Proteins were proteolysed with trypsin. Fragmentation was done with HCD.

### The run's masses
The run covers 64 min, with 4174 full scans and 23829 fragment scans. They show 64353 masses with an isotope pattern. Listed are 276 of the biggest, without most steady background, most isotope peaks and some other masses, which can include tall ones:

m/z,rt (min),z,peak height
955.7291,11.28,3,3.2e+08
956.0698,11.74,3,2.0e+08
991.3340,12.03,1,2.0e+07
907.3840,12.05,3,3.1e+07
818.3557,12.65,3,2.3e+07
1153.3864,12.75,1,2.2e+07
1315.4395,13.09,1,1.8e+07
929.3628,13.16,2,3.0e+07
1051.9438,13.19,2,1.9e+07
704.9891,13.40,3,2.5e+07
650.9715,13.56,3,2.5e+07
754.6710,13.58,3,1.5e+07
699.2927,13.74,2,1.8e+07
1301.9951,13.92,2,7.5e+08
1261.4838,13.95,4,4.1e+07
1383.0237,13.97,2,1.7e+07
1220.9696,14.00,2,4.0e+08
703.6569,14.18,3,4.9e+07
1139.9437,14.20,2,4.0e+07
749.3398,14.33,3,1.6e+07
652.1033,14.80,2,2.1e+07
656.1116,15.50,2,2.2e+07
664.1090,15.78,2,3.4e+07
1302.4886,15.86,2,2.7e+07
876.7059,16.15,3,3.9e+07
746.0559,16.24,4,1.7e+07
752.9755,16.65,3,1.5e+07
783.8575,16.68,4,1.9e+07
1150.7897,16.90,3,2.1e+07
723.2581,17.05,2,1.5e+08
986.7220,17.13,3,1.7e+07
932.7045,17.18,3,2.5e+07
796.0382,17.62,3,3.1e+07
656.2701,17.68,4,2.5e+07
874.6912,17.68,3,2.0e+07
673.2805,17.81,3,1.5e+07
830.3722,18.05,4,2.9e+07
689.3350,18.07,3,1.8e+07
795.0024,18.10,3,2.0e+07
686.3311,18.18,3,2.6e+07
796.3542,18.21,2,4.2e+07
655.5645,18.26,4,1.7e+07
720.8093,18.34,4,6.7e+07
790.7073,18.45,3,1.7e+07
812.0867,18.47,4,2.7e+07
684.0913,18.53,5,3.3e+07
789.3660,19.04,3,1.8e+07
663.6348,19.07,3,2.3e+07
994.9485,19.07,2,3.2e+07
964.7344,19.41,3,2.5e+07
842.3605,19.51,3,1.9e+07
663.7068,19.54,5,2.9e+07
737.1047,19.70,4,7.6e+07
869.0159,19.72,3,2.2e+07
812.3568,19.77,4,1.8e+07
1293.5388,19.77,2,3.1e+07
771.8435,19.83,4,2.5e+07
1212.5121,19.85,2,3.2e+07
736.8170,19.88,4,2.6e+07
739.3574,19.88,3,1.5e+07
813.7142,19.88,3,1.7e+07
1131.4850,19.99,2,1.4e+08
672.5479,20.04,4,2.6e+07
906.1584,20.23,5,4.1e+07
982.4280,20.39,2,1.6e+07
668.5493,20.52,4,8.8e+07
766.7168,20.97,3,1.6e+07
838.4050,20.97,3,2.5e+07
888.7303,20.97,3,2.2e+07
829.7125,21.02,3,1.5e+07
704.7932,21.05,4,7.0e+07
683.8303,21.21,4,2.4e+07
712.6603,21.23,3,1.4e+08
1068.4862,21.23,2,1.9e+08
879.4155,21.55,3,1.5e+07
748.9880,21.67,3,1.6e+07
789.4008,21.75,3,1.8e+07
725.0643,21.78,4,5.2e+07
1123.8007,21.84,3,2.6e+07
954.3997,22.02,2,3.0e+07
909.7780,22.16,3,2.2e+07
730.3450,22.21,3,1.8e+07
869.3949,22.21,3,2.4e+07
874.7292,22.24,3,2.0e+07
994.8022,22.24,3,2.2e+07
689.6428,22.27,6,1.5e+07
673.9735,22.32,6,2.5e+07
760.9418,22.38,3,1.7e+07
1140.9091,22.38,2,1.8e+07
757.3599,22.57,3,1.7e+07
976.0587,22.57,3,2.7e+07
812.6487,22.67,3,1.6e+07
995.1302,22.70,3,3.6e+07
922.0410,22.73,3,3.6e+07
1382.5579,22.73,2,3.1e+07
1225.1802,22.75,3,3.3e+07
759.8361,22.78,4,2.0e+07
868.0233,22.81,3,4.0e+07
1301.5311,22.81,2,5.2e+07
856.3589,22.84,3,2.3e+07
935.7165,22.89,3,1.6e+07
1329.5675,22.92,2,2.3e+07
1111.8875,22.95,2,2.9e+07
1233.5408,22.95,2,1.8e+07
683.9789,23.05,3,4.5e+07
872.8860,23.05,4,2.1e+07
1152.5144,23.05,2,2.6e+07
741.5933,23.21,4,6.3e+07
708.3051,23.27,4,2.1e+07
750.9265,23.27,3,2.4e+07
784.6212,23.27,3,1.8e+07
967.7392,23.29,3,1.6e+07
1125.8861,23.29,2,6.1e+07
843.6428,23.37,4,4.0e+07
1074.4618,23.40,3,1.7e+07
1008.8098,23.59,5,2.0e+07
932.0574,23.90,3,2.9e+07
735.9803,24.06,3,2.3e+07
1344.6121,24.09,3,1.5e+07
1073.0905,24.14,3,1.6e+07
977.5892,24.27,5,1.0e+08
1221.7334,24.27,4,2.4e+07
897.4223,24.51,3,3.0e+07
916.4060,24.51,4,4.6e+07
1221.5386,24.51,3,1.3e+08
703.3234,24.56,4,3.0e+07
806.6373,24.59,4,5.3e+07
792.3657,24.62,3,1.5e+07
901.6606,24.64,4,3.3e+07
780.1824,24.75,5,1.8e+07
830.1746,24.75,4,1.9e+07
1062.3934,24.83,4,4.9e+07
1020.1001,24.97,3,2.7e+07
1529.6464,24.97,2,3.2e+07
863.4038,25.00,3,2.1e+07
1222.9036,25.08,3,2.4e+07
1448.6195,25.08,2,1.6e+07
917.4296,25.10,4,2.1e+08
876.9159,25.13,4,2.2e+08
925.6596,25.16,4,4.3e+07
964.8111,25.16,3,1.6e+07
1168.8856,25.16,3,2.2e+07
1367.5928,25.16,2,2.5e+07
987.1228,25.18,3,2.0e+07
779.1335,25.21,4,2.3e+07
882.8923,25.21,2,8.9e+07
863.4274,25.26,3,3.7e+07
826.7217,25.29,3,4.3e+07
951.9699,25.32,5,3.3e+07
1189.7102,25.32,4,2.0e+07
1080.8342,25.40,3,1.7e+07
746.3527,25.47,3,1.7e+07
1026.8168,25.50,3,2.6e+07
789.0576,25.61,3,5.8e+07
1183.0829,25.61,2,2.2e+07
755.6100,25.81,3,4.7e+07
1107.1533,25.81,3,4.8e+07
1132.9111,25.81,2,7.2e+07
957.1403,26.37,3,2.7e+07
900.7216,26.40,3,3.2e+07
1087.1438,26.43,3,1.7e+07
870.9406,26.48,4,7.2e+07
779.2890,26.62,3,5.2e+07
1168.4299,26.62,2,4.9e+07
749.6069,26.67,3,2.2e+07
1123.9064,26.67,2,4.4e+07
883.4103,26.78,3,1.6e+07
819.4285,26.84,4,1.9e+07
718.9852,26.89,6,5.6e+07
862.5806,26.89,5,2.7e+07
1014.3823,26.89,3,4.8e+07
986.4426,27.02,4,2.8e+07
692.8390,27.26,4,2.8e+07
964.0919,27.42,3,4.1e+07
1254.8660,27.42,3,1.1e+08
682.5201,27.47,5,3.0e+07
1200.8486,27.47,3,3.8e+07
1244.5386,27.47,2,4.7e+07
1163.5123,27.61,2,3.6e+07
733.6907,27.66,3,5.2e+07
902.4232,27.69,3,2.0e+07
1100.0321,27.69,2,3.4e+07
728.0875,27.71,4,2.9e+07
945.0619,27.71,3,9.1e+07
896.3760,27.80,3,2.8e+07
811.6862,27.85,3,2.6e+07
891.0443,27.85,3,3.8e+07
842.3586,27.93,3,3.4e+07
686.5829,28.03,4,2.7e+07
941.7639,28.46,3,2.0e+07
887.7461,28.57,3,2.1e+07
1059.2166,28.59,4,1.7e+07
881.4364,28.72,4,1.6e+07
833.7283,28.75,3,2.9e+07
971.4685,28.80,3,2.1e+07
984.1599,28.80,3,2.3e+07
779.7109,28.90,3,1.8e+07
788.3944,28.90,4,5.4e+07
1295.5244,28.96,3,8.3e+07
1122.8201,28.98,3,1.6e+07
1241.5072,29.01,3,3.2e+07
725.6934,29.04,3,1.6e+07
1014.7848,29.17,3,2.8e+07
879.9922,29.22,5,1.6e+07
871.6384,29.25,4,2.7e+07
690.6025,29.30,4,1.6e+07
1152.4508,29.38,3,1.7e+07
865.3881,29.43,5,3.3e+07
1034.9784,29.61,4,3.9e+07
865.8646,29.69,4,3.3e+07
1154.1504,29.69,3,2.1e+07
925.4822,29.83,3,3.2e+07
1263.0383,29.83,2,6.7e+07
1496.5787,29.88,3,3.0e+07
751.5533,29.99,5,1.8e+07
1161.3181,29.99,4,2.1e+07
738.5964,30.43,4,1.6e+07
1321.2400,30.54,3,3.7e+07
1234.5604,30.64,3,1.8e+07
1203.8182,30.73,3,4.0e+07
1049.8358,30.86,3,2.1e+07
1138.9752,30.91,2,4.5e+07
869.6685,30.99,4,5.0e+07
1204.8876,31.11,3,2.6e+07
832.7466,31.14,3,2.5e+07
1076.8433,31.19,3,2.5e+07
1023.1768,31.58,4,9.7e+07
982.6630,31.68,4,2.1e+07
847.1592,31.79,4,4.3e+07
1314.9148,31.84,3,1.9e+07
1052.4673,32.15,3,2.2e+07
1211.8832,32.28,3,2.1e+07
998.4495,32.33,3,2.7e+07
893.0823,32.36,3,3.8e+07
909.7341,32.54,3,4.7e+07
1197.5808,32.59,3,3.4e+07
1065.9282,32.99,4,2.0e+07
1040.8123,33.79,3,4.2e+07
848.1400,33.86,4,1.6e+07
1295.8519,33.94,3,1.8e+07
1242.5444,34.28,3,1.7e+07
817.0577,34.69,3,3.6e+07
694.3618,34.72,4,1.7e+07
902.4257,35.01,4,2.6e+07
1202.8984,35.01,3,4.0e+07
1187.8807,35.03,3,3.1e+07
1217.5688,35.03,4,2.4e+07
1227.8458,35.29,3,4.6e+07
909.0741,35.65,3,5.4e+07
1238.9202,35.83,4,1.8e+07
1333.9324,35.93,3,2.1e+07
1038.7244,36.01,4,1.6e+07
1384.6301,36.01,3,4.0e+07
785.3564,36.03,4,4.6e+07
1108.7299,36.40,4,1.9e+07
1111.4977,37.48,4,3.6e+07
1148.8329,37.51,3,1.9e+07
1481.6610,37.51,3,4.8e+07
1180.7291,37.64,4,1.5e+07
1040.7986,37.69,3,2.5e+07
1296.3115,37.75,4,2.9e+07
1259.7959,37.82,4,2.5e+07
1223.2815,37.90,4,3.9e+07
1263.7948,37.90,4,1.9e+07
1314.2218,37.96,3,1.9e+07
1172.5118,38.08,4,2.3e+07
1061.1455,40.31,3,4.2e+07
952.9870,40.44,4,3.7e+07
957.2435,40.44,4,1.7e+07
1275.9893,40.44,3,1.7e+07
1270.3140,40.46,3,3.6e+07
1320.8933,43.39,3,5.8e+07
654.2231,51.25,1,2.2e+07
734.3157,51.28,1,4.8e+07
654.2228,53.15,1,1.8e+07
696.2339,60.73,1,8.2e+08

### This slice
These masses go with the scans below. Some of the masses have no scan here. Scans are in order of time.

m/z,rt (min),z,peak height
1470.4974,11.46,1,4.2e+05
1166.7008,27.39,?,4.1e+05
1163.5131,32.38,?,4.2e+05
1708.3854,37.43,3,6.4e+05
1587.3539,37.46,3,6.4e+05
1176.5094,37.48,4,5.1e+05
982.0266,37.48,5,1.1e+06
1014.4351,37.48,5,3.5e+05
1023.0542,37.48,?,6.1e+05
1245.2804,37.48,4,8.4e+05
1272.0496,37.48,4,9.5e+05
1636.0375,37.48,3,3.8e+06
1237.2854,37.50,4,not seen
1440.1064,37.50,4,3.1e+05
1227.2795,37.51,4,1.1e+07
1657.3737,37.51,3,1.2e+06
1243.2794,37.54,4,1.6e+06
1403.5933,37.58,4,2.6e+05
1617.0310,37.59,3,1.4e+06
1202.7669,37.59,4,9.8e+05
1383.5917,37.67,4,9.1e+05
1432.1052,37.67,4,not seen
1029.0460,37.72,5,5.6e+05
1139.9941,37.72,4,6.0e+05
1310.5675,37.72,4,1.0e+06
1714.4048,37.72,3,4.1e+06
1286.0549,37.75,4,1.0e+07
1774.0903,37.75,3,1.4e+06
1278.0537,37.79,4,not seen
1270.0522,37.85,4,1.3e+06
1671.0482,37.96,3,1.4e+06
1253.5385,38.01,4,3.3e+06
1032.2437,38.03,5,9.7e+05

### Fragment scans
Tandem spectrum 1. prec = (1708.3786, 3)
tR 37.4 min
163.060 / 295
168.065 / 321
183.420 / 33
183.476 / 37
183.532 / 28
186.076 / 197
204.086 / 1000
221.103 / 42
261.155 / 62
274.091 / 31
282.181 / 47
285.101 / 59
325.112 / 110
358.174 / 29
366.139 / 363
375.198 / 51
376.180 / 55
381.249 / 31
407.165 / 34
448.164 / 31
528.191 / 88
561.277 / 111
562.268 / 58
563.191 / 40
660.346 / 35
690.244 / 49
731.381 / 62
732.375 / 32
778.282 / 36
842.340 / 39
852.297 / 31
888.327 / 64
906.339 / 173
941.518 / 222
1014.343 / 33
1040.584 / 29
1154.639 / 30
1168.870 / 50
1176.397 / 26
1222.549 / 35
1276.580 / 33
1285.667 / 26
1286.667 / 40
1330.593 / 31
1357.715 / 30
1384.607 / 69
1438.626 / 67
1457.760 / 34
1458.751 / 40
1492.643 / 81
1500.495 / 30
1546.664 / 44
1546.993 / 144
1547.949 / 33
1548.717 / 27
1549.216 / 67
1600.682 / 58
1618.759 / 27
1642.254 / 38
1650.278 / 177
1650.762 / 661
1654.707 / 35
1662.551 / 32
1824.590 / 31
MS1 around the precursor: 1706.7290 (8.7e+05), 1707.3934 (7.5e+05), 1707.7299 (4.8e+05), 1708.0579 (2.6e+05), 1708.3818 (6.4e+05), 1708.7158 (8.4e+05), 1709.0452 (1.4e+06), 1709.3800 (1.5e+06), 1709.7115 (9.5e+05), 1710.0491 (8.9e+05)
Labelled peaks: nothing assigned
Assignment: no reliable match

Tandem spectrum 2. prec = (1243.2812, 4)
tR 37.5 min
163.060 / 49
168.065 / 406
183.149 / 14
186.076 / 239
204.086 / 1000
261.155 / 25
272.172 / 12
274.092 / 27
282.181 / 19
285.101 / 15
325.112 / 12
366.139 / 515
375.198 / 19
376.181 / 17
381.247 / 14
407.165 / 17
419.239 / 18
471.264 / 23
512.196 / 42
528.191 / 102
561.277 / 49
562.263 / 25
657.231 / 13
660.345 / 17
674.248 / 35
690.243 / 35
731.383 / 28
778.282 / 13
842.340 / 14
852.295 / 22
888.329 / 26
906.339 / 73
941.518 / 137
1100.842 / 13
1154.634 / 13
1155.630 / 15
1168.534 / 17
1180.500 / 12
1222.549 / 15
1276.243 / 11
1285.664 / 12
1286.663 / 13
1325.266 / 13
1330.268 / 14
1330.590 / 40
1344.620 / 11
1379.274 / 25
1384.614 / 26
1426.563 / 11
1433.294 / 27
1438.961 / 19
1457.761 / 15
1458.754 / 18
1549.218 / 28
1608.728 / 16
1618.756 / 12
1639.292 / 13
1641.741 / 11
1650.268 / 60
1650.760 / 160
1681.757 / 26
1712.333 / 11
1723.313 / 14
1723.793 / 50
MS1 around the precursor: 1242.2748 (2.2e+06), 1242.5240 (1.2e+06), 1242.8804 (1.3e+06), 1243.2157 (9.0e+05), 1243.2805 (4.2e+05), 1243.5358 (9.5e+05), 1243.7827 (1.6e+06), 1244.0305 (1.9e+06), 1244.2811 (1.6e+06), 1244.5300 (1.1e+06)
Labelled peaks:
y3	261.16
y4	375.20
y5	561.28
y6	660.35
y7	731.38
y9	941.52
y9++	471.26
y11	1154.63
y12	1285.66
y14	1457.76
b2	285.10
b6	778.28
b7	906.34
b11	1426.56
b7-CH4SO	842.34
b7-H2O	888.33
HexNAc-2H2O	168.07
HexNAc-H2O	186.08
HexNAc	204.09
HexHexNAc	366.14
HexHexNAcFuc	512.20
Hex2HexNAc	528.19
Y4+++	1276.24
Y1++	1650.27
internal PIA	282.18
internal VPIA	381.25
y11 13C	1155.63
y12 13C	1286.66
y14 13C	1458.75
Y1++ 13C	1650.76
Assignment: M(+15.99)HYDQSQPPYYNVTAMNVPIAVWNGGK carrying about 1874 Da of N-glycan of unsettled composition (fairly confident, 90%)

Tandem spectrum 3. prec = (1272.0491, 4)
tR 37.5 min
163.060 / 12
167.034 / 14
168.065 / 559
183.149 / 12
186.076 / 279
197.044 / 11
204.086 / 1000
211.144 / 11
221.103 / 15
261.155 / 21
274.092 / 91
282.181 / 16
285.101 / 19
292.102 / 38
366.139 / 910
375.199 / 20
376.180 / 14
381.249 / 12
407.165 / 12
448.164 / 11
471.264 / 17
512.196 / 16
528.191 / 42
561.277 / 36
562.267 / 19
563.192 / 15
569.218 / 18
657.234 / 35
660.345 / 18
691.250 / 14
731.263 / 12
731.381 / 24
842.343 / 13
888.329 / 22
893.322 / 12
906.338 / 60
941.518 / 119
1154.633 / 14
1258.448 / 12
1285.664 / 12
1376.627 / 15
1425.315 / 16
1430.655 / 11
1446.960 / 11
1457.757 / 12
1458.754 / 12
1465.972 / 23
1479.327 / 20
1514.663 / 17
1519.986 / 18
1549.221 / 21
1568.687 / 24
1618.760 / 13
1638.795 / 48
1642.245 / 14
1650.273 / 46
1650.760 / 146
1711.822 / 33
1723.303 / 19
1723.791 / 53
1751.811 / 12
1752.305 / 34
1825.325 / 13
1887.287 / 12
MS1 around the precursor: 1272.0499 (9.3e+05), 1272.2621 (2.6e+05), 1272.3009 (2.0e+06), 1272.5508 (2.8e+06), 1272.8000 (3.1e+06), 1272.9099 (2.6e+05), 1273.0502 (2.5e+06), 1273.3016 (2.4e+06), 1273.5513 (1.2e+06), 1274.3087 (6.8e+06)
Labelled peaks:
y3	261.16
y4	375.20
y5	561.28
y6	660.35
y7	731.38
y9	941.52
y9++	471.26
y11	1154.63
y12	1285.66
y14	1457.76
b2	285.10
b3	448.16
b4	563.19
b5	691.25
b7	906.34
b2-CH4SO	221.10
b7-CH4SO	842.34
b7-H2O	888.33
HexNAc-2H2O	168.07
HexNAc-H2O	186.08
HexNAc	204.09
HexHexNAc	366.14
Hex2HexNAc	528.19
Y1++	1650.27
Y2++	1751.81
internal PI-CO	183.15
internal PI	211.14
internal PIA	282.18
internal VPIA	381.25
y14 13C	1458.75
Y2++ 13C	1752.31
Assignment: M(+15.99)HYDQSQPPYYNVTAMNVPIAVWNGGK plus an N-glycan near 1988 Da; its composition is open, taking the precursor as the M+1 isotope peak (fairly confident, 90%)

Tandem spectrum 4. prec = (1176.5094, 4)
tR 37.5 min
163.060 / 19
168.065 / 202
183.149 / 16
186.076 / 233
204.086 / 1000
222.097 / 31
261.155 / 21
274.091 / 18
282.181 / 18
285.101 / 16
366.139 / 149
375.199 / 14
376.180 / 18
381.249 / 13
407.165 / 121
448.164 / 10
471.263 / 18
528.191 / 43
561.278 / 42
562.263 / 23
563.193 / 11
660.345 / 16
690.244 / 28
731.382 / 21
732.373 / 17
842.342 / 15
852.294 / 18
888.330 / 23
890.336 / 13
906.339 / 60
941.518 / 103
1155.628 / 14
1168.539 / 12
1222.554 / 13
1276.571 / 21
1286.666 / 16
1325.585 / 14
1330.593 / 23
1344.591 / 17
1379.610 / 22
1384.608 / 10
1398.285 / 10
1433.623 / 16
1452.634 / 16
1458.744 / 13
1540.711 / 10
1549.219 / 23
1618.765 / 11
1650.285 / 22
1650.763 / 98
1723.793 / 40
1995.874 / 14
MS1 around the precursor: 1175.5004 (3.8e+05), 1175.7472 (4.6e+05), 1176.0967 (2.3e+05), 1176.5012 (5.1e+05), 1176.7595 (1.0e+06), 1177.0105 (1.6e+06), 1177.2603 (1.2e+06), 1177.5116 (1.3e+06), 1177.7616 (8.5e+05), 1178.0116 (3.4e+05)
Labelled peaks: nothing assigned
Assignment: unassigned

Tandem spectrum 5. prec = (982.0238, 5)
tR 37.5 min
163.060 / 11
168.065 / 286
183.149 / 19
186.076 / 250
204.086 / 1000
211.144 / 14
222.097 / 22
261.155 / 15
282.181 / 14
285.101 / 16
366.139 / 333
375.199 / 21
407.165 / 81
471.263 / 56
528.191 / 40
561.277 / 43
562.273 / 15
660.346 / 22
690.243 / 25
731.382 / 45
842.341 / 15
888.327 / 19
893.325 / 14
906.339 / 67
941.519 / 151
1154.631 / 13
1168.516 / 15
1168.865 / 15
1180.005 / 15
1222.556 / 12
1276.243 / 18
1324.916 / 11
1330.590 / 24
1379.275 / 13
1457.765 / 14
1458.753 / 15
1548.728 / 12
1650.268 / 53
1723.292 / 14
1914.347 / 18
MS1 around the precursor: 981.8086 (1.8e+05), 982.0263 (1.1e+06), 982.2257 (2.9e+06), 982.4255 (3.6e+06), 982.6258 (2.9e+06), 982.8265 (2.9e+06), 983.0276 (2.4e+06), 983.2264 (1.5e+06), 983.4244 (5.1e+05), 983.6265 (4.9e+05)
Labelled peaks:
y3	261.16
y4	375.20
y5	561.28
y6	660.35
y7	731.38
y9	941.52
y9++	471.26
y11	1154.63
y14	1457.77
b2	285.10
b7	906.34
b7-CH4SO	842.34
b7-H2O	888.33
HexNAc-2H2O	168.07
HexNAc-H2O	186.08
HexNAc	204.09
HexHexNAc	366.14
Hex2HexNAc	528.19
Y4+++	1276.24
Y0++	1548.73
Y1++	1650.27
Y1+Fuc++	1723.29
internal PI-CO	183.15
internal PI	211.14
internal PIA	282.18
Assignment: M(+15.99)HYDQSQPPYYN(+1809.67)VTAMNVPIAVWNGGK (fairly confident, 90%)

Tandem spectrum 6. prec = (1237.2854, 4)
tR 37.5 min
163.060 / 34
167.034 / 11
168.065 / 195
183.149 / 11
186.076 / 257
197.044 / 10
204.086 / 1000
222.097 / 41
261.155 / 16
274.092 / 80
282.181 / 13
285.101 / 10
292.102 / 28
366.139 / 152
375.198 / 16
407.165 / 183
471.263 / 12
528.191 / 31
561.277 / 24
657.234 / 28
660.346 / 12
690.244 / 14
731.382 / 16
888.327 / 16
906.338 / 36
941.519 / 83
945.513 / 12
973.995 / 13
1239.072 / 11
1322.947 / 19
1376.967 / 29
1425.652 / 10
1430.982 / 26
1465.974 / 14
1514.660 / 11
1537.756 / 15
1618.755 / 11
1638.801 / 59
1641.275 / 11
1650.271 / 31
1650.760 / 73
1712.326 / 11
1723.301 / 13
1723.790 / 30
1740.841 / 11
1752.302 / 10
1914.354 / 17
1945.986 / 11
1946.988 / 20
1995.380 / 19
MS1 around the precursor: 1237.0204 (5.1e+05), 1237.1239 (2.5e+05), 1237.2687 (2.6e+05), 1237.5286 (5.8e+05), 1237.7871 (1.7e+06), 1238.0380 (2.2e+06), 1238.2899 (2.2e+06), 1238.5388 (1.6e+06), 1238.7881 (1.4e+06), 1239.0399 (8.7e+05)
Labelled peaks: nothing assigned
Assignment: none found

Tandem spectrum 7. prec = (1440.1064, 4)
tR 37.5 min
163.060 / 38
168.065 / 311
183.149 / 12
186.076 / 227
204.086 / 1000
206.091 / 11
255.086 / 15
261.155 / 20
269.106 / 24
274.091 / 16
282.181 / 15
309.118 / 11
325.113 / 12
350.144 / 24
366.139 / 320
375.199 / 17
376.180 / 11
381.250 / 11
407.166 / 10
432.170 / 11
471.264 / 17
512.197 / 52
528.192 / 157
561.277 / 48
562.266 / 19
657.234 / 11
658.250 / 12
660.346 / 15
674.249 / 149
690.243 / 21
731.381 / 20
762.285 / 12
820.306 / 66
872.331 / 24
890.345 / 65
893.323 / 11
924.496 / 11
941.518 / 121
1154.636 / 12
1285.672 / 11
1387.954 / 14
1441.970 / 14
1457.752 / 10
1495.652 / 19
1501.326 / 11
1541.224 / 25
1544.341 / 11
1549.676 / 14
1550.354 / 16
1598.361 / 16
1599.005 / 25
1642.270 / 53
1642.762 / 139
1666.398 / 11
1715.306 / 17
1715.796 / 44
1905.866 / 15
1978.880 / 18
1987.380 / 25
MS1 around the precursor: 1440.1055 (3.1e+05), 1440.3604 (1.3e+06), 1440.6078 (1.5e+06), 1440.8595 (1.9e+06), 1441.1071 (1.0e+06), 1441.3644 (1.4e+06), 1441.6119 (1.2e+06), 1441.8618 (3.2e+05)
Labelled peaks:
y3	261.16
y4	375.20
y5	561.28
y6	660.35
y7	731.38
y9	941.52
y9++	471.26
y11	1154.64
y12	1285.67
y14	1457.75
b2	269.11
b3	432.17
b6	762.29
b7	890.35
y9-NH3	924.50
b7-H2O	872.33
HexNAc-2H2O	168.07
HexNAc-H2O	186.08
HexNAc	204.09
HexHexNAc	366.14
Hex2HexNAc	528.19
Y1++	1642.27
Y4++	1905.87
internal PIA	282.18
internal VPIA	381.25
Y1++ 13C	1642.76
Assignment: MHYDQSQPPYYNVTAMNVPIAVWNGGK plus an N-glycan near 2677 Da; its composition is open (fairly confident, 90%)

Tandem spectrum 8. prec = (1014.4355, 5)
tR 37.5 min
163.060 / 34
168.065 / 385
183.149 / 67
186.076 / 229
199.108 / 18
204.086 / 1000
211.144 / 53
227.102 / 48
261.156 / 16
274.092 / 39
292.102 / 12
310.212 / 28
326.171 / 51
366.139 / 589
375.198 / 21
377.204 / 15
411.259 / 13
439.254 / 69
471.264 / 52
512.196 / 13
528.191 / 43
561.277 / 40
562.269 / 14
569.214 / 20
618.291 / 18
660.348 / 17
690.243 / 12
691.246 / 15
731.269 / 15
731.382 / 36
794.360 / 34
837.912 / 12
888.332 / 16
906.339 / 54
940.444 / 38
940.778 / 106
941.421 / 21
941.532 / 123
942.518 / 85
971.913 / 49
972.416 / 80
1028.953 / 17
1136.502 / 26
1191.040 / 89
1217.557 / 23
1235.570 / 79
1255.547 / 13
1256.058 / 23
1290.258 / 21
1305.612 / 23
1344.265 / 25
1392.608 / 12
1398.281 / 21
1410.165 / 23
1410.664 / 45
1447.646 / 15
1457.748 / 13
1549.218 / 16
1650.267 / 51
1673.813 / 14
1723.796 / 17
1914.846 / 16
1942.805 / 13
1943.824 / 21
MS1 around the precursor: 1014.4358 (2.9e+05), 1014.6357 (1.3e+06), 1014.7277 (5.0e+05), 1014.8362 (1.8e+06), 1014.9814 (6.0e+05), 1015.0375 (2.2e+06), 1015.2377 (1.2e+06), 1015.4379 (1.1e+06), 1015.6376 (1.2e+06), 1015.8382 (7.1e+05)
Labelled peaks: nothing assigned
Assignment: not identified

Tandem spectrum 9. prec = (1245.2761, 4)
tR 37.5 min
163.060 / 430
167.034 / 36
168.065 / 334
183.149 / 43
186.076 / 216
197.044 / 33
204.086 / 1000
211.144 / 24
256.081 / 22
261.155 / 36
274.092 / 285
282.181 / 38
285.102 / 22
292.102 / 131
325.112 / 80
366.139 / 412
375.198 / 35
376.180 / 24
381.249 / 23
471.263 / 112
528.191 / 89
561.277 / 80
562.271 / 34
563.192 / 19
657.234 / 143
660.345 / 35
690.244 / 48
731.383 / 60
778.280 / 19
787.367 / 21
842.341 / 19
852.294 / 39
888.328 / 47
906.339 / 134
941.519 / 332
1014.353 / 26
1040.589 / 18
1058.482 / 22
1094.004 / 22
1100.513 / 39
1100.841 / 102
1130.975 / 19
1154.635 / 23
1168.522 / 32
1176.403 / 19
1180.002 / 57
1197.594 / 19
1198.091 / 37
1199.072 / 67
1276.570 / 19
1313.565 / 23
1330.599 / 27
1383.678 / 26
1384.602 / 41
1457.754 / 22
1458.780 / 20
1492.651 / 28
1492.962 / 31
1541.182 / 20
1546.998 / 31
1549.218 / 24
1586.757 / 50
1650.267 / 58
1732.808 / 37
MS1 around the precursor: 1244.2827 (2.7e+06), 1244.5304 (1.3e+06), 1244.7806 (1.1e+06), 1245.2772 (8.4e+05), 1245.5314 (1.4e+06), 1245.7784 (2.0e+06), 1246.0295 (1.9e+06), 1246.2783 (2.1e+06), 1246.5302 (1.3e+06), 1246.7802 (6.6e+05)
Labelled peaks: nothing assigned
Assignment: unassigned

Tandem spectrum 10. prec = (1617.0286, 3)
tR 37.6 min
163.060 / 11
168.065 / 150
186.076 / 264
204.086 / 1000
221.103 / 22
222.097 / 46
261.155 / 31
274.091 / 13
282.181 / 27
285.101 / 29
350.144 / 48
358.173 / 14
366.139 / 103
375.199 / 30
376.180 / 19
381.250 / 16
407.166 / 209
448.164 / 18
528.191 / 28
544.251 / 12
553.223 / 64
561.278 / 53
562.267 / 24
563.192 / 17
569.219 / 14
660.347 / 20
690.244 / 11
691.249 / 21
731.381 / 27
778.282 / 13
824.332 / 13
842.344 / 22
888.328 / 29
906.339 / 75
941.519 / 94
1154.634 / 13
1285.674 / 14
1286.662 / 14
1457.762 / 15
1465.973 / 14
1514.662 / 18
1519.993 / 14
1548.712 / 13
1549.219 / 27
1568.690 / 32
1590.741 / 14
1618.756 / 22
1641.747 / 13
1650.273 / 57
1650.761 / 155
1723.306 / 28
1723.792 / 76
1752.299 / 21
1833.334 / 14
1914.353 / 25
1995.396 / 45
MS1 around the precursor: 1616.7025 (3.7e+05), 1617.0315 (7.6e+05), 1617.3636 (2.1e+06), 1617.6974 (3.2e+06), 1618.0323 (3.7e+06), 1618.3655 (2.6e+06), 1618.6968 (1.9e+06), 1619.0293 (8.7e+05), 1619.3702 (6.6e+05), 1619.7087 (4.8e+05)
Labelled peaks:
y3	261.16
y4	375.20
y5	561.28
y6	660.35
y7	731.38
y9	941.52
y11	1154.63
y12	1285.67
y14	1457.76
b2	285.10
b3	448.16
b4	563.19
b5	691.25
b6	778.28
b7	906.34
y4-NH3	358.17
y5-NH3	544.25
b2-CH4SO	221.10
b7-CH4SO	842.34
b7-H2O	888.33
HexNAc-2H2O	168.07
HexNAc-H2O	186.08
HexNAc	204.09
HexHexNAc	366.14
Hex2HexNAc	528.19
Y0++	1548.71
Y1++	1650.27
internal PIA	282.18
internal VPIA	381.25
Y0++ 13C	1549.22
Y1++ 13C	1650.76
Assignment: M(+15.99)HYDQSQPPYYNVTAMNVPIAVWNGGK with an N-glycan of about 1753 Da, composition not settled (fairly confident, 90%)

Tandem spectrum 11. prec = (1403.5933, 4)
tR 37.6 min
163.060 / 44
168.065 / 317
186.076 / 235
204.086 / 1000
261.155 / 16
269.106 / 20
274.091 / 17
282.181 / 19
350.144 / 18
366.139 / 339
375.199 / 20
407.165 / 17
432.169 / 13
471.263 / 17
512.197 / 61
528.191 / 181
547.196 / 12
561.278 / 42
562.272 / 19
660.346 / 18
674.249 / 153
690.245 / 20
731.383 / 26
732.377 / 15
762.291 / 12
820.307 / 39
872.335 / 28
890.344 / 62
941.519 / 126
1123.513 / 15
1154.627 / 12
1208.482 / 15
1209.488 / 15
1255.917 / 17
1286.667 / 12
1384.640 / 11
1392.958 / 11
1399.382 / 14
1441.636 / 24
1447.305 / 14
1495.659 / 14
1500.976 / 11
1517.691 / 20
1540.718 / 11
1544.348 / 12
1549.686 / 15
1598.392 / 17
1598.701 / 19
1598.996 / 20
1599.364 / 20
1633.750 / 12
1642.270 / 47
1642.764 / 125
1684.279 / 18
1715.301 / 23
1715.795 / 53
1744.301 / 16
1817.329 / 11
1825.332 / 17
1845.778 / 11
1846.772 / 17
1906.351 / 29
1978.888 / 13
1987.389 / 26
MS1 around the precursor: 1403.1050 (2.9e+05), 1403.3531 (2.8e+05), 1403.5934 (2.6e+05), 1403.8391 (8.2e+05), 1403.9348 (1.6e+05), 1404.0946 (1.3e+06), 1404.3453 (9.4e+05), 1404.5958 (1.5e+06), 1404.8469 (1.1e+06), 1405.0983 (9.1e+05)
Labelled peaks:
y3	261.16
y4	375.20
y5	561.28
y6	660.35
y7	731.38
y9	941.52
y9++	471.26
y11	1154.63
b2	269.11
b3	432.17
b4	547.20
b6	762.29
b7	890.34
b7-H2O	872.34
HexNAc-2H2O	168.07
HexNAc-H2O	186.08
HexNAc	204.09
NeuAc-H2O	274.09
HexHexNAc	366.14
HexHexNAcFuc	512.20
Hex2HexNAc	528.19
Y0++	1540.72
Y1++	1642.27
Y1+Fuc++	1715.30
internal PIA	282.18
Y1++ 13C	1642.76
Y1+Fuc++ 13C	1715.80
Assignment: MHYDQSQPPYYNVTAMNVPIAVWNGGK, glycosylated (about 2530 Da of glycan, composition uncertain), taking the precursor as the M+1 isotope peak (fairly confident, 90%)

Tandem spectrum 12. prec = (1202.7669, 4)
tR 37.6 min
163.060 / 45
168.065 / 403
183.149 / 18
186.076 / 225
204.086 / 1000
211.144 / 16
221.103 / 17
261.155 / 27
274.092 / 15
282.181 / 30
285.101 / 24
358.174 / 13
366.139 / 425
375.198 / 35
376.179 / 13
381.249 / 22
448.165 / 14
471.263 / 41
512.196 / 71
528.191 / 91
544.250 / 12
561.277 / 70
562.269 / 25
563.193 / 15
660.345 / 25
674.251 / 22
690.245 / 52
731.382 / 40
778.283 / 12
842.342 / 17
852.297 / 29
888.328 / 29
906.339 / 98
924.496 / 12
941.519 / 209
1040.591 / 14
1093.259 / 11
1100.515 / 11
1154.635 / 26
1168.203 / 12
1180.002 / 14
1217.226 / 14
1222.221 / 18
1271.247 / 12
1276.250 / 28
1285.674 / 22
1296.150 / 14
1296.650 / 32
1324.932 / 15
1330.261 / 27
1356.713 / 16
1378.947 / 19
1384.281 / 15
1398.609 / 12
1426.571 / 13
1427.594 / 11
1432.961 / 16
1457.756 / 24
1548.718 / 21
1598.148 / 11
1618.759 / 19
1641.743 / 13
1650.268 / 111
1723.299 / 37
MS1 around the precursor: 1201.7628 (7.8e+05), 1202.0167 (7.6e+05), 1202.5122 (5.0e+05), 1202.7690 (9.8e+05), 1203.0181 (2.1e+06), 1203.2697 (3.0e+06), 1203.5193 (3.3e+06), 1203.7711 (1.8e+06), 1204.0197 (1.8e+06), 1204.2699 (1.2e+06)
Labelled peaks:
y3	261.16
y4	375.20
y5	561.28
y6	660.35
y7	731.38
y9	941.52
y9++	471.26
y10	1040.59
y11	1154.64
y12	1285.67
y13	1356.71
y14	1457.76
b2	285.10
b3	448.17
b4	563.19
b6	778.28
b7	906.34
b11	1426.57
y4-NH3	358.17
y5-NH3	544.25
y9-NH3	924.50
b2-CH4SO	221.10
b7-CH4SO	842.34
b7-H2O	888.33
HexNAc-2H2O	168.07
HexNAc-H2O	186.08
HexNAc	204.09
HexHexNAc	366.14
HexHexNAcFuc	512.20
Hex2HexNAc	528.19
Y1+++	1100.52
Y2+++	1168.20
Y3+++	1222.22
Y5+++	1330.26
Y0++	1548.72
Y1++	1650.27
Y1+Fuc++	1723.30
internal PI-CO	183.15
internal PI	211.14
internal PIA	282.18
internal VPIA	381.25
Assignment: M(+15.99)HYDQSQPPYYNVTAMNVPIAVWNGGK with an N-glycan of about 1712 Da, composition not settled (fairly confident, 90%)

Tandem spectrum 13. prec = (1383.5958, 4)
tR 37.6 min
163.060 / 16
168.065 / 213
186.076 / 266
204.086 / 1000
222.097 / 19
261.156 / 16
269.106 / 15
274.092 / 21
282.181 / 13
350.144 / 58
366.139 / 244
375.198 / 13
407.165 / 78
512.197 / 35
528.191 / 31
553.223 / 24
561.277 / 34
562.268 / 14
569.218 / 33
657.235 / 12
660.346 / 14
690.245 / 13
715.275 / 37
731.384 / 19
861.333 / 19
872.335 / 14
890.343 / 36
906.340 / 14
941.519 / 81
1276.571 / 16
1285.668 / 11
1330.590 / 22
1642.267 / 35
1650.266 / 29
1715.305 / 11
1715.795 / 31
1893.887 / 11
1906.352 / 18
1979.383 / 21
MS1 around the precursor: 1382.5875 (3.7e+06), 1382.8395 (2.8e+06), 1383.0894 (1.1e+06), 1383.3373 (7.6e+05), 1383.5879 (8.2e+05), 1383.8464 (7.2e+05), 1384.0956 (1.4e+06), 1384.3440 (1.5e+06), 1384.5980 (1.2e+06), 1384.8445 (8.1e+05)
Labelled peaks:
y3	261.16
y4	375.20
y5	561.28
y6	660.35
y7	731.38
y9	941.52
y12	1285.67
b2	269.11
b7	890.34
b7-H2O	872.34
HexNAc-2H2O	168.07
HexNAc-H2O	186.08
HexNAc	204.09
NeuAc-H2O	274.09
HexHexNAc	366.14
HexHexNAcFuc	512.20
Hex2HexNAc	528.19
HexHexNAcNeuAc	657.24
Y1++	1642.27
Y1+Fuc++	1715.31
internal PIA	282.18
Y1+Fuc++ 13C	1715.80
Assignment: MHYDQSQPPYYNVTAMNVPIAVWNGGK carrying about 2450 Da of N-glycan of unsettled composition, taking the precursor as the M+1 isotope peak (fairly confident, 90%)

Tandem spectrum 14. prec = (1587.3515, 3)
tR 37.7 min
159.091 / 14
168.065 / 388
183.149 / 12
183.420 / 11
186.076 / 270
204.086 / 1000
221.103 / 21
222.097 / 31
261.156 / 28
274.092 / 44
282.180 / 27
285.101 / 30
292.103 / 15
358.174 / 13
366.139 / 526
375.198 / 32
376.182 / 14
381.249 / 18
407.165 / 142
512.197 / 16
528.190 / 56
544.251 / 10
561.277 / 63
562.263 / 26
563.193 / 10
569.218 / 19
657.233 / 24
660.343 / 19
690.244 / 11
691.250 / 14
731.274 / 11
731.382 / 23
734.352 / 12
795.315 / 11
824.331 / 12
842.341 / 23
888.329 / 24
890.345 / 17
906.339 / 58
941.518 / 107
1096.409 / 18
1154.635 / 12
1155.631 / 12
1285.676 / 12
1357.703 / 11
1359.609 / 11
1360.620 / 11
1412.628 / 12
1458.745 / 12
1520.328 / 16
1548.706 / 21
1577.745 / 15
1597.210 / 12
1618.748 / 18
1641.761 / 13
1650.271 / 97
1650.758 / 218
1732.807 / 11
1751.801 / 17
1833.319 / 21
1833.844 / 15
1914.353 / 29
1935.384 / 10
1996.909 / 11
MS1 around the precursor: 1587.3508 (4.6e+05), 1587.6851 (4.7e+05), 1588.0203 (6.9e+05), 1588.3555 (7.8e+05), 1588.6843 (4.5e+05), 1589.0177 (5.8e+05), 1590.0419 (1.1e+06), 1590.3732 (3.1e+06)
Labelled peaks:
y3	261.16
y4	375.20
y5	561.28
y6	660.34
y7	731.38
y9	941.52
y11	1154.64
y12	1285.68
b2	285.10
b4	563.19
b5	691.25
b7	906.34
y4-NH3	358.17
y5-NH3	544.25
b2-CH4SO	221.10
b7-CH4SO	842.34
b7-H2O	888.33
HexNAc-2H2O	168.07
HexNAc-H2O	186.08
HexNAc	204.09
HexHexNAc	366.14
Hex2HexNAc	528.19
Y0++	1548.71
Y1++	1650.27
Y2++	1751.80
internal PIA	282.18
internal VPIA	381.25
internal PPYYNV	734.35
immonium W	159.09
y11 13C	1155.63
Assignment: M(+15.99)HYDQSQPPYYNVTAMNVPIAVWNGGK, glycosylated (about 1664 Da of glycan, composition uncertain) (fairly confident, 90%)

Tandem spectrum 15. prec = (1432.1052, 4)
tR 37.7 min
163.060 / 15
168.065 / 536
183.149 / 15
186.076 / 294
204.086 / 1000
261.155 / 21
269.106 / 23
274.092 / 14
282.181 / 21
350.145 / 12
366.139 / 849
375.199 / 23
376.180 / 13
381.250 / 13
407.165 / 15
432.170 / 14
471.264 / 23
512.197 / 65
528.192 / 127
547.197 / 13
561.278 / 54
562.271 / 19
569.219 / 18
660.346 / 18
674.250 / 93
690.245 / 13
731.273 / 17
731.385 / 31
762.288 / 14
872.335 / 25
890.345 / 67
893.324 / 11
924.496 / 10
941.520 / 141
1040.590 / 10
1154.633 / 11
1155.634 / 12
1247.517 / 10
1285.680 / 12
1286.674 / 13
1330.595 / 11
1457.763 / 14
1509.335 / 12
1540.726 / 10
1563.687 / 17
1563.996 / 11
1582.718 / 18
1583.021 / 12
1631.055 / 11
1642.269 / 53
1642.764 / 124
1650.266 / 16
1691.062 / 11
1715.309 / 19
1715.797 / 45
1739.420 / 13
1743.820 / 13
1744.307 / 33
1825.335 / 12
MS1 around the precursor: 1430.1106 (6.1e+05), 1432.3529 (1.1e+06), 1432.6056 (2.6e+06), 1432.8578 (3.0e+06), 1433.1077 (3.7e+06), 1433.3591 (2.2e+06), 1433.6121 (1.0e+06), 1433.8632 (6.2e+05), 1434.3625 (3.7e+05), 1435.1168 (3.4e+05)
Labelled peaks:
y3	261.16
y4	375.20
y5	561.28
y6	660.35
y7	731.39
y9	941.52
y9++	471.26
y10	1040.59
y11	1154.63
y12	1285.68
y14	1457.76
b2	269.11
b3	432.17
b4	547.20
b6	762.29
b7	890.35
b10	1247.52
y9-NH3	924.50
b7-H2O	872.34
HexNAc-2H2O	168.07
HexNAc-H2O	186.08
HexNAc	204.09
HexHexNAc	366.14
HexHexNAcFuc	512.20
Hex2HexNAc	528.19
Y0++	1540.73
Y1++	1642.27
internal PIA	282.18
internal VPIA	381.25
y11 13C	1155.63
y12 13C	1286.67
Y1++ 13C	1642.76
Assignment: MHYDQSQPPYYNVTAMNVPIAVWNGGK with an N-glycan of about 2645 Da, composition not settled (fairly confident, 90%)

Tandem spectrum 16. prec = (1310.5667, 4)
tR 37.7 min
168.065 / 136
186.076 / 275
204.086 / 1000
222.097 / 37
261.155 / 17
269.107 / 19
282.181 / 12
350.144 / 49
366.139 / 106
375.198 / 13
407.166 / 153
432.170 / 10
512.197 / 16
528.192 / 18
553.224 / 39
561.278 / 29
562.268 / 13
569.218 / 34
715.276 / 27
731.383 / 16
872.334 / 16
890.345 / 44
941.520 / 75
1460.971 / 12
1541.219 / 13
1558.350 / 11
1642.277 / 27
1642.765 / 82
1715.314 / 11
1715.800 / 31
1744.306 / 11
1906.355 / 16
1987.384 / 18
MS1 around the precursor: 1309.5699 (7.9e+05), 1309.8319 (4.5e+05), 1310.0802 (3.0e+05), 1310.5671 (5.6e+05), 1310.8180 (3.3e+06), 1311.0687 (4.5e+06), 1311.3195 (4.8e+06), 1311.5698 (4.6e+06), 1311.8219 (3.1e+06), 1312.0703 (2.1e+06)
Labelled peaks: nothing assigned
Assignment: no peptide assigned

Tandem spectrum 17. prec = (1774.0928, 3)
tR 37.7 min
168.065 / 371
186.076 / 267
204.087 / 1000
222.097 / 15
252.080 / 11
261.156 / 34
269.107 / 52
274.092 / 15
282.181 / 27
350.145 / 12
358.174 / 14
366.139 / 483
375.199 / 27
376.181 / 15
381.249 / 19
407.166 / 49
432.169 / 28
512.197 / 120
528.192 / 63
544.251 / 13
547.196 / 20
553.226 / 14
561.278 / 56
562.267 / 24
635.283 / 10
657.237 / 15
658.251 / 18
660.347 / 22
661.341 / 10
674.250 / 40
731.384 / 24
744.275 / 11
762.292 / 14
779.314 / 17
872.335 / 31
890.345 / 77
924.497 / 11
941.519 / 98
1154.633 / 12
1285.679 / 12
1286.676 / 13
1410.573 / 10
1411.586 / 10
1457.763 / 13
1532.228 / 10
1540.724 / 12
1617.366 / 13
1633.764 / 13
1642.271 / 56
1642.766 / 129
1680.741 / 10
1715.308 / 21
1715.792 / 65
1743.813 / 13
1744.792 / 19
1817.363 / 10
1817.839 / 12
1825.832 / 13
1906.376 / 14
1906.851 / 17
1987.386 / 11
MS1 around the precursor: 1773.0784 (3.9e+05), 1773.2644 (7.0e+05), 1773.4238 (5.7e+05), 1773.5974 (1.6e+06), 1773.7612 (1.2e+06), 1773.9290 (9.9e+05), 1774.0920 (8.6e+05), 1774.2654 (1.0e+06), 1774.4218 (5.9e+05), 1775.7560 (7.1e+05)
Labelled peaks:
y3	261.16
y4	375.20
y5	561.28
y6	660.35
y7	731.38
y9	941.52
y11	1154.63
y12	1285.68
y14	1457.76
b2	269.11
b3	432.17
b4	547.20
b6	762.29
b7	890.35
b11	1410.57
y4-NH3	358.17
y5-NH3	544.25
y9-NH3	924.50
b6-H2O	744.28
b7-H2O	872.34
HexNAc-2H2O	168.07
HexNAc-H2O	186.08
HexNAc	204.09
HexHexNAc	366.14
HexHexNAcFuc	512.20
Hex2HexNAc	528.19
Y0++	1540.72
Y1++	1642.27
Y2++	1743.81
internal PIA	282.18
internal VPIA	381.25
internal PPYYN	635.28
y12 13C	1286.68
b11 13C	1411.59
Y1++ 13C	1642.77
Assignment: MHYDQSQPPYYNVTAMNVPIAVWNGGK carrying about 2239 Da of N-glycan of unsettled composition, taking the precursor as the M+1 isotope peak (fairly confident, 90%)

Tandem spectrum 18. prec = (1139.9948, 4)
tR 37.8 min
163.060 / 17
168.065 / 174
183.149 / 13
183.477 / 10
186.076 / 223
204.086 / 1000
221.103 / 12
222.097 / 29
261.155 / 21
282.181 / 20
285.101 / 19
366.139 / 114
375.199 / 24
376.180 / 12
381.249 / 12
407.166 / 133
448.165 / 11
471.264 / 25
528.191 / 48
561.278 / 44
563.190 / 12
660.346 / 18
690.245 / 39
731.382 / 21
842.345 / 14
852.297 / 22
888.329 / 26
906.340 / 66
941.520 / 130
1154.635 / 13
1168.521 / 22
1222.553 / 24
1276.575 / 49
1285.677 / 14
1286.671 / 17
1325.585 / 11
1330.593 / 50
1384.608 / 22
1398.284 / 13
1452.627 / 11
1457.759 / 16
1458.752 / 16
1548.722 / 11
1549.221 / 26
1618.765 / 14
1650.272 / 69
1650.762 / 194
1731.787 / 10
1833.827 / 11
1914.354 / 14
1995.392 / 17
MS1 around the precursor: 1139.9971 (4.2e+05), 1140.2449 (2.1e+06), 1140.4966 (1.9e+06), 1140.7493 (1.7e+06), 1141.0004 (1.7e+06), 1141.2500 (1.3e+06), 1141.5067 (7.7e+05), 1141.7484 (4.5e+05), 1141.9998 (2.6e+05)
Labelled peaks:
y3	261.16
y4	375.20
y5	561.28
y6	660.35
y7	731.38
y9	941.52
y9++	471.26
y11	1154.64
y12	1285.68
y14	1457.76
b2	285.10
b3	448.17
b4	563.19
b7	906.34
b2-CH4SO	221.10
b7-CH4SO	842.35
b7-H2O	888.33
HexNAc-2H2O	168.07
HexNAc-H2O	186.08
HexNAc	204.09
HexHexNAc	366.14
Hex2HexNAc	528.19
Y0++	1548.72
Y1++	1650.27
internal PIA	282.18
internal VPIA	381.25
y12 13C	1286.67
y14 13C	1458.75
Y0++ 13C	1549.22
Y1++ 13C	1650.76
Assignment: M(+15.99)HYDQSQPPYYN(+1460.53)VTAMNVPIAVWNGGK (fairly confident, 90%)

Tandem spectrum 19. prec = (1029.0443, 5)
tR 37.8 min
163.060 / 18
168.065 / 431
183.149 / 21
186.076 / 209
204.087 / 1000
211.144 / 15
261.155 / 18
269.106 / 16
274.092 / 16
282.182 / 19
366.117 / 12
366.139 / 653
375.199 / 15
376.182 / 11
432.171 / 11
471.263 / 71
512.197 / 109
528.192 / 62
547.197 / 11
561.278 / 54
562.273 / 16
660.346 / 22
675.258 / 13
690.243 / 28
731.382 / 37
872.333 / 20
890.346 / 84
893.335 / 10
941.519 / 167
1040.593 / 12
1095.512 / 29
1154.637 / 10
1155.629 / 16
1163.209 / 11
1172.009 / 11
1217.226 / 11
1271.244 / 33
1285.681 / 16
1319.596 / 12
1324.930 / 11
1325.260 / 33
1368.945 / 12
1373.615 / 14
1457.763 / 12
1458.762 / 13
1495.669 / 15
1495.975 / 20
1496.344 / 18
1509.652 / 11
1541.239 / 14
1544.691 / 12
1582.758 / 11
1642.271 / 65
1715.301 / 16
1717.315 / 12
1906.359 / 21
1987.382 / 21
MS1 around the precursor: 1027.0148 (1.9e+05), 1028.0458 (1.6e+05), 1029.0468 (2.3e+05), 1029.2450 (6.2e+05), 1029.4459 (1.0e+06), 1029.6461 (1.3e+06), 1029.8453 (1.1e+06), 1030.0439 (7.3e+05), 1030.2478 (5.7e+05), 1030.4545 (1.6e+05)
Labelled peaks:
y3	261.16
y4	375.20
y5	561.28
y6	660.35
y7	731.38
y9	941.52
y9++	471.26
y10	1040.59
y11	1154.64
y12	1285.68
y14	1457.76
b2	269.11
b3	432.17
b4	547.20
b5	675.26
b7	890.35
b7-H2O	872.33
HexNAc-2H2O	168.07
HexNAc-H2O	186.08
HexNAc	204.09
HexHexNAc	366.14
HexHexNAcFuc	512.20
Hex2HexNAc	528.19
Y5+++	1324.93
Y1++	1642.27
Y1+Fuc++	1715.30
internal PI-CO	183.15
internal PI	211.14
internal PIA	282.18
Y5+++ 13C	1325.26
y14 13C	1458.76
Assignment: MHYDQSQPPYYNVTAMNVPIAVWNGGK plus an N-glycan near 2061 Da; its composition is open (fairly confident, 90%)

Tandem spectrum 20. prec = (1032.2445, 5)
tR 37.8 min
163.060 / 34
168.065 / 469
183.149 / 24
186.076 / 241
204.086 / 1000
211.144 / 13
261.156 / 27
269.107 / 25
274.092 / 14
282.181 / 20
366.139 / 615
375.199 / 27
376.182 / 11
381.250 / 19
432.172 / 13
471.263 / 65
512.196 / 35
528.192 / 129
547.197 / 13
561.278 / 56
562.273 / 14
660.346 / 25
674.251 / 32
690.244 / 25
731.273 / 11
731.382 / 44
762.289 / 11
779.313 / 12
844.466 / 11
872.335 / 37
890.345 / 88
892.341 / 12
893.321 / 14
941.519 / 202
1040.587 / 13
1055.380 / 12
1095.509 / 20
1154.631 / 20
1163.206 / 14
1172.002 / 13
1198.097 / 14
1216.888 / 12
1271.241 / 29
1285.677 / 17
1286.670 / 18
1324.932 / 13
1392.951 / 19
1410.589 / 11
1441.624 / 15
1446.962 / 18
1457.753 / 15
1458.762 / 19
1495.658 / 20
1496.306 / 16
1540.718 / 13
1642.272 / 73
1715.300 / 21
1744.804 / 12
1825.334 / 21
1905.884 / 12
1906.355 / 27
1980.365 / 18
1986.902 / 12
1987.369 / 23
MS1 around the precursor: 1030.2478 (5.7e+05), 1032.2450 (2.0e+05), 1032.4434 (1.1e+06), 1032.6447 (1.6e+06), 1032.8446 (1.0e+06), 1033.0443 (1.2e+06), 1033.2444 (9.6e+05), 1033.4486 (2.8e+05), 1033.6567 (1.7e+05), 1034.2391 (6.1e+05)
Labelled peaks:
y3	261.16
y4	375.20
y5	561.28
y6	660.35
y7	731.38
y8	844.47
y9	941.52
y9++	471.26
y10	1040.59
y11	1154.63
y12	1285.68
y14	1457.75
b2	269.11
b3	432.17
b4	547.20
b6	762.29
b7	890.35
b11	1410.59
b7-H2O	872.34
HexNAc-2H2O	168.07
HexNAc-H2O	186.08
HexNAc	204.09
HexHexNAc	366.14
HexHexNAcFuc	512.20
Hex2HexNAc	528.19
Y3+++	1216.89
Y5+++	1324.93
Y0++	1540.72
Y1++	1642.27
Y1+Fuc++	1715.30
internal PI-CO	183.15
internal PI	211.14
internal PIA	282.18
internal VPIA	381.25
y12 13C	1286.67
y14 13C	1458.76
Assignment: MHYDQSQPPYYNVTAMNVPIAVWNGGK with an N-glycan of about 2077 Da, composition not settled (fairly confident, 90%)

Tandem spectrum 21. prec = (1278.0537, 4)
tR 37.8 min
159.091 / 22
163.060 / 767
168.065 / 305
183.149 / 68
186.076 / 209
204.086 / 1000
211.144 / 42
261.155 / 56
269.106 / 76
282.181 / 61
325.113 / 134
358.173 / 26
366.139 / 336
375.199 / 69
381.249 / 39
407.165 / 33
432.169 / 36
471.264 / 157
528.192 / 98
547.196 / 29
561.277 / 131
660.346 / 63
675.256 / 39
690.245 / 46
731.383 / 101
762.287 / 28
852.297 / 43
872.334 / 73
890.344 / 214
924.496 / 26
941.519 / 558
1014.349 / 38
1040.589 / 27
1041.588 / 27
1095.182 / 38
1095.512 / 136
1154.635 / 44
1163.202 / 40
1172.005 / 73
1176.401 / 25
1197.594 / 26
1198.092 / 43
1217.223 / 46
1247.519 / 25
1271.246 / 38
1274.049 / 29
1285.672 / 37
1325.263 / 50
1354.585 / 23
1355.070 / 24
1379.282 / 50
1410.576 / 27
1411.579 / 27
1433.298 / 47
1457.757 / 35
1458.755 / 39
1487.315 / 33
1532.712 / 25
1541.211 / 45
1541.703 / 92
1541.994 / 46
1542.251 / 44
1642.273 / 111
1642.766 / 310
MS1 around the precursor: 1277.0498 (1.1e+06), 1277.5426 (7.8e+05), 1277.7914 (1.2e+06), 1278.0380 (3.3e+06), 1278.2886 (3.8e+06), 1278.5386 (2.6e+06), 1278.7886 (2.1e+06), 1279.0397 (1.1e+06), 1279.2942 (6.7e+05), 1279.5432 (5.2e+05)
Labelled peaks: nothing assigned
Assignment: unassigned

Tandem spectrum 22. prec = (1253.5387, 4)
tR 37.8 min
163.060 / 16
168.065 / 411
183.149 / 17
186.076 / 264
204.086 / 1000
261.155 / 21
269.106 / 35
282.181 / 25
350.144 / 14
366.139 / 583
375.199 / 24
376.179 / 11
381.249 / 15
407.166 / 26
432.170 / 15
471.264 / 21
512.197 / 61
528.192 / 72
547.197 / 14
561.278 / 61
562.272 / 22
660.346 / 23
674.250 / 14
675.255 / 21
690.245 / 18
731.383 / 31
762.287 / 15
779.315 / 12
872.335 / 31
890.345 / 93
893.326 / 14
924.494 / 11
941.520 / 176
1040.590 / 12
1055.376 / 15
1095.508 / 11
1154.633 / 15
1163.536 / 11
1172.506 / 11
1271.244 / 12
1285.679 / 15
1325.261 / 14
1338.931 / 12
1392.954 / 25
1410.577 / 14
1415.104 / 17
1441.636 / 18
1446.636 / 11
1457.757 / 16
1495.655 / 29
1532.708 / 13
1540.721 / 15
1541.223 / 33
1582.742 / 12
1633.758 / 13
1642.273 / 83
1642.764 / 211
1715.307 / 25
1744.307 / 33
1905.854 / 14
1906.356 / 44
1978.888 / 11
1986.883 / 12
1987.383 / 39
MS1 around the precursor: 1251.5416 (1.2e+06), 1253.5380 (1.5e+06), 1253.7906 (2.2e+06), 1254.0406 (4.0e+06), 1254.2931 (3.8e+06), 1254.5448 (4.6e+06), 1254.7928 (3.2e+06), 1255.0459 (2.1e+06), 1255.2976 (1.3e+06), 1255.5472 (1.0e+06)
Labelled peaks:
y3	261.16
y4	375.20
y5	561.28
y6	660.35
y7	731.38
y9	941.52
y9++	471.26
y10	1040.59
y11	1154.63
y12	1285.68
y14	1457.76
b2	269.11
b3	432.17
b4	547.20
b5	675.26
b6	762.29
b7	890.35
b11	1410.58
y9-NH3	924.49
b7-H2O	872.34
HexNAc-2H2O	168.07
HexNAc-H2O	186.08
HexNAc	204.09
HexHexNAc	366.14
HexHexNAcFuc	512.20
Hex2HexNAc	528.19
Y0++	1540.72
Y1++	1642.27
Y4++	1905.85
Y5++	1986.88
internal PIA	282.18
internal VPIA	381.25
Y0++ 13C	1541.22
Y1++ 13C	1642.76
Y4++ 13C	1906.36
Y5++ 13C	1987.38
Assignment: MHYDQSQPPYYN(+1930.69)VTAMNVPIAVWNGGK (fairly confident, 90%)

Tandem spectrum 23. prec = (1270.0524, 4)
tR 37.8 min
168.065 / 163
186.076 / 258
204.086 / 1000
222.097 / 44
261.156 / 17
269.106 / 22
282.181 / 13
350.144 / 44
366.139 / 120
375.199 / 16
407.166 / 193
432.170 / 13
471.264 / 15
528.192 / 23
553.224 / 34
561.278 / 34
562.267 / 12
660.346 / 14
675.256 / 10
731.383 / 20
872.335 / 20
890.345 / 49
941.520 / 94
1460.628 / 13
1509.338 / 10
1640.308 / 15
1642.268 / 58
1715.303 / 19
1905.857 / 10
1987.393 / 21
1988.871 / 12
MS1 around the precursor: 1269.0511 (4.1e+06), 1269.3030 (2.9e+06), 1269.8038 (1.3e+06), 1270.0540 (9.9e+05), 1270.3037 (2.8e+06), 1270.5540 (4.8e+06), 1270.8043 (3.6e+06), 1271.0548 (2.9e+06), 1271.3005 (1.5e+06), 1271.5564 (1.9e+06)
Labelled peaks:
y3	261.16
y4	375.20
y5	561.28
y6	660.35
y7	731.38
y9	941.52
y9++	471.26
b2	269.11
b3	432.17
b5	675.26
b7	890.35
b7-H2O	872.34
HexNAc-2H2O	168.07
HexNAc-H2O	186.08
HexNAc	204.09
HexHexNAc	366.14
Hex2HexNAc	528.19
Y1++	1642.27
Y1+Fuc++	1715.30
Y4++	1905.86
internal PIA	282.18
Assignment: MHYDQSQPPYYNVTAMNVPIAVWNGGK, glycosylated (about 1997 Da of glycan, composition uncertain) (fairly confident, 90%)

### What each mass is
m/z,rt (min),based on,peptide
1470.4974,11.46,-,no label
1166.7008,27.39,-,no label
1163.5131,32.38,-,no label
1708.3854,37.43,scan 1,no label
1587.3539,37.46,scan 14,"M(+15.99)HYDQSQPPYYNVTAMNVPIAVWNGGK, glycosylated (about 1664 Da of glycan, composition uncertain)"
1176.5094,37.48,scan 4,no label
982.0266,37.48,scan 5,M(+15.99)HYDQSQPPYYN(+1809.67)VTAMNVPIAVWNGGK
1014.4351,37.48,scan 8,no label
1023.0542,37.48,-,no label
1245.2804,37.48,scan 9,no label
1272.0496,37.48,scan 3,"M(+15.99)HYDQSQPPYYNVTAMNVPIAVWNGGK plus an N-glycan near 1988 Da; its composition is open, taking the precursor as the M+1 isotope peak"
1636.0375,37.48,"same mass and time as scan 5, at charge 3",M(+15.99)HYDQSQPPYYN(+1809.67)VTAMNVPIAVWNGGK
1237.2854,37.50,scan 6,no label
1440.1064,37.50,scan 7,"MHYDQSQPPYYNVTAMNVPIAVWNGGK with an N-glycan of about 2677 Da, composition not settled"
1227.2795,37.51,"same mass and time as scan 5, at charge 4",M(+15.99)HYDQSQPPYYN(+1809.67)VTAMNVPIAVWNGGK
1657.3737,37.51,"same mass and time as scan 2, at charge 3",M(+15.99)HYDQSQPPYYNVTAMNVPIAVWNGGK carrying about 1874 Da of N-glycan of unsettled composition
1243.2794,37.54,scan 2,M(+15.99)HYDQSQPPYYNVTAMNVPIAVWNGGK plus an N-glycan near 1874 Da; its composition is open
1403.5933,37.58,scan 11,"MHYDQSQPPYYNVTAMNVPIAVWNGGK plus an N-glycan near 2530 Da; its composition is open, taking the precursor as the M+1 isotope peak"
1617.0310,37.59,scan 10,M(+15.99)HYDQSQPPYYNVTAMNVPIAVWNGGK carrying about 1753 Da of N-glycan of unsettled composition
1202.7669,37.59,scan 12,M(+15.99)HYDQSQPPYYNVTAMNVPIAVWNGGK carrying about 1712 Da of N-glycan of unsettled composition
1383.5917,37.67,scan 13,"MHYDQSQPPYYNVTAMNVPIAVWNGGK, glycosylated (about 2450 Da of glycan, composition uncertain), taking the precursor as the M+1 isotope peak"
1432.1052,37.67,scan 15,MHYDQSQPPYYNVTAMNVPIAVWNGGK carrying about 2645 Da of N-glycan of unsettled composition
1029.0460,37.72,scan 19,MHYDQSQPPYYNVTAMNVPIAVWNGGK carrying about 2061 Da of N-glycan of unsettled composition
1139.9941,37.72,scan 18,M(+15.99)HYDQSQPPYYN(+1460.53)VTAMNVPIAVWNGGK
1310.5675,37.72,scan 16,no label
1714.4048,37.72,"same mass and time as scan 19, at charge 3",MHYDQSQPPYYNVTAMNVPIAVWNGGK carrying about 2061 Da of N-glycan of unsettled composition
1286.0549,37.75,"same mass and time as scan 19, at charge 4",MHYDQSQPPYYNVTAMNVPIAVWNGGK plus an N-glycan near 2061 Da; its composition is open
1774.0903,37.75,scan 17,"MHYDQSQPPYYNVTAMNVPIAVWNGGK, glycosylated (about 2239 Da of glycan, composition uncertain), taking the precursor as the M+1 isotope peak"
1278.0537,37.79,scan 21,no label
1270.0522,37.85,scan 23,"MHYDQSQPPYYNVTAMNVPIAVWNGGK, glycosylated (about 1997 Da of glycan, composition uncertain)"
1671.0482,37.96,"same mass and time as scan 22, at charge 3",MHYDQSQPPYYN(+1930.69)VTAMNVPIAVWNGGK
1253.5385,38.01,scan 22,MHYDQSQPPYYN(+1930.69)VTAMNVPIAVWNGGK
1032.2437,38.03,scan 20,MHYDQSQPPYYNVTAMNVPIAVWNGGK carrying about 2077 Da of N-glycan of unsettled composition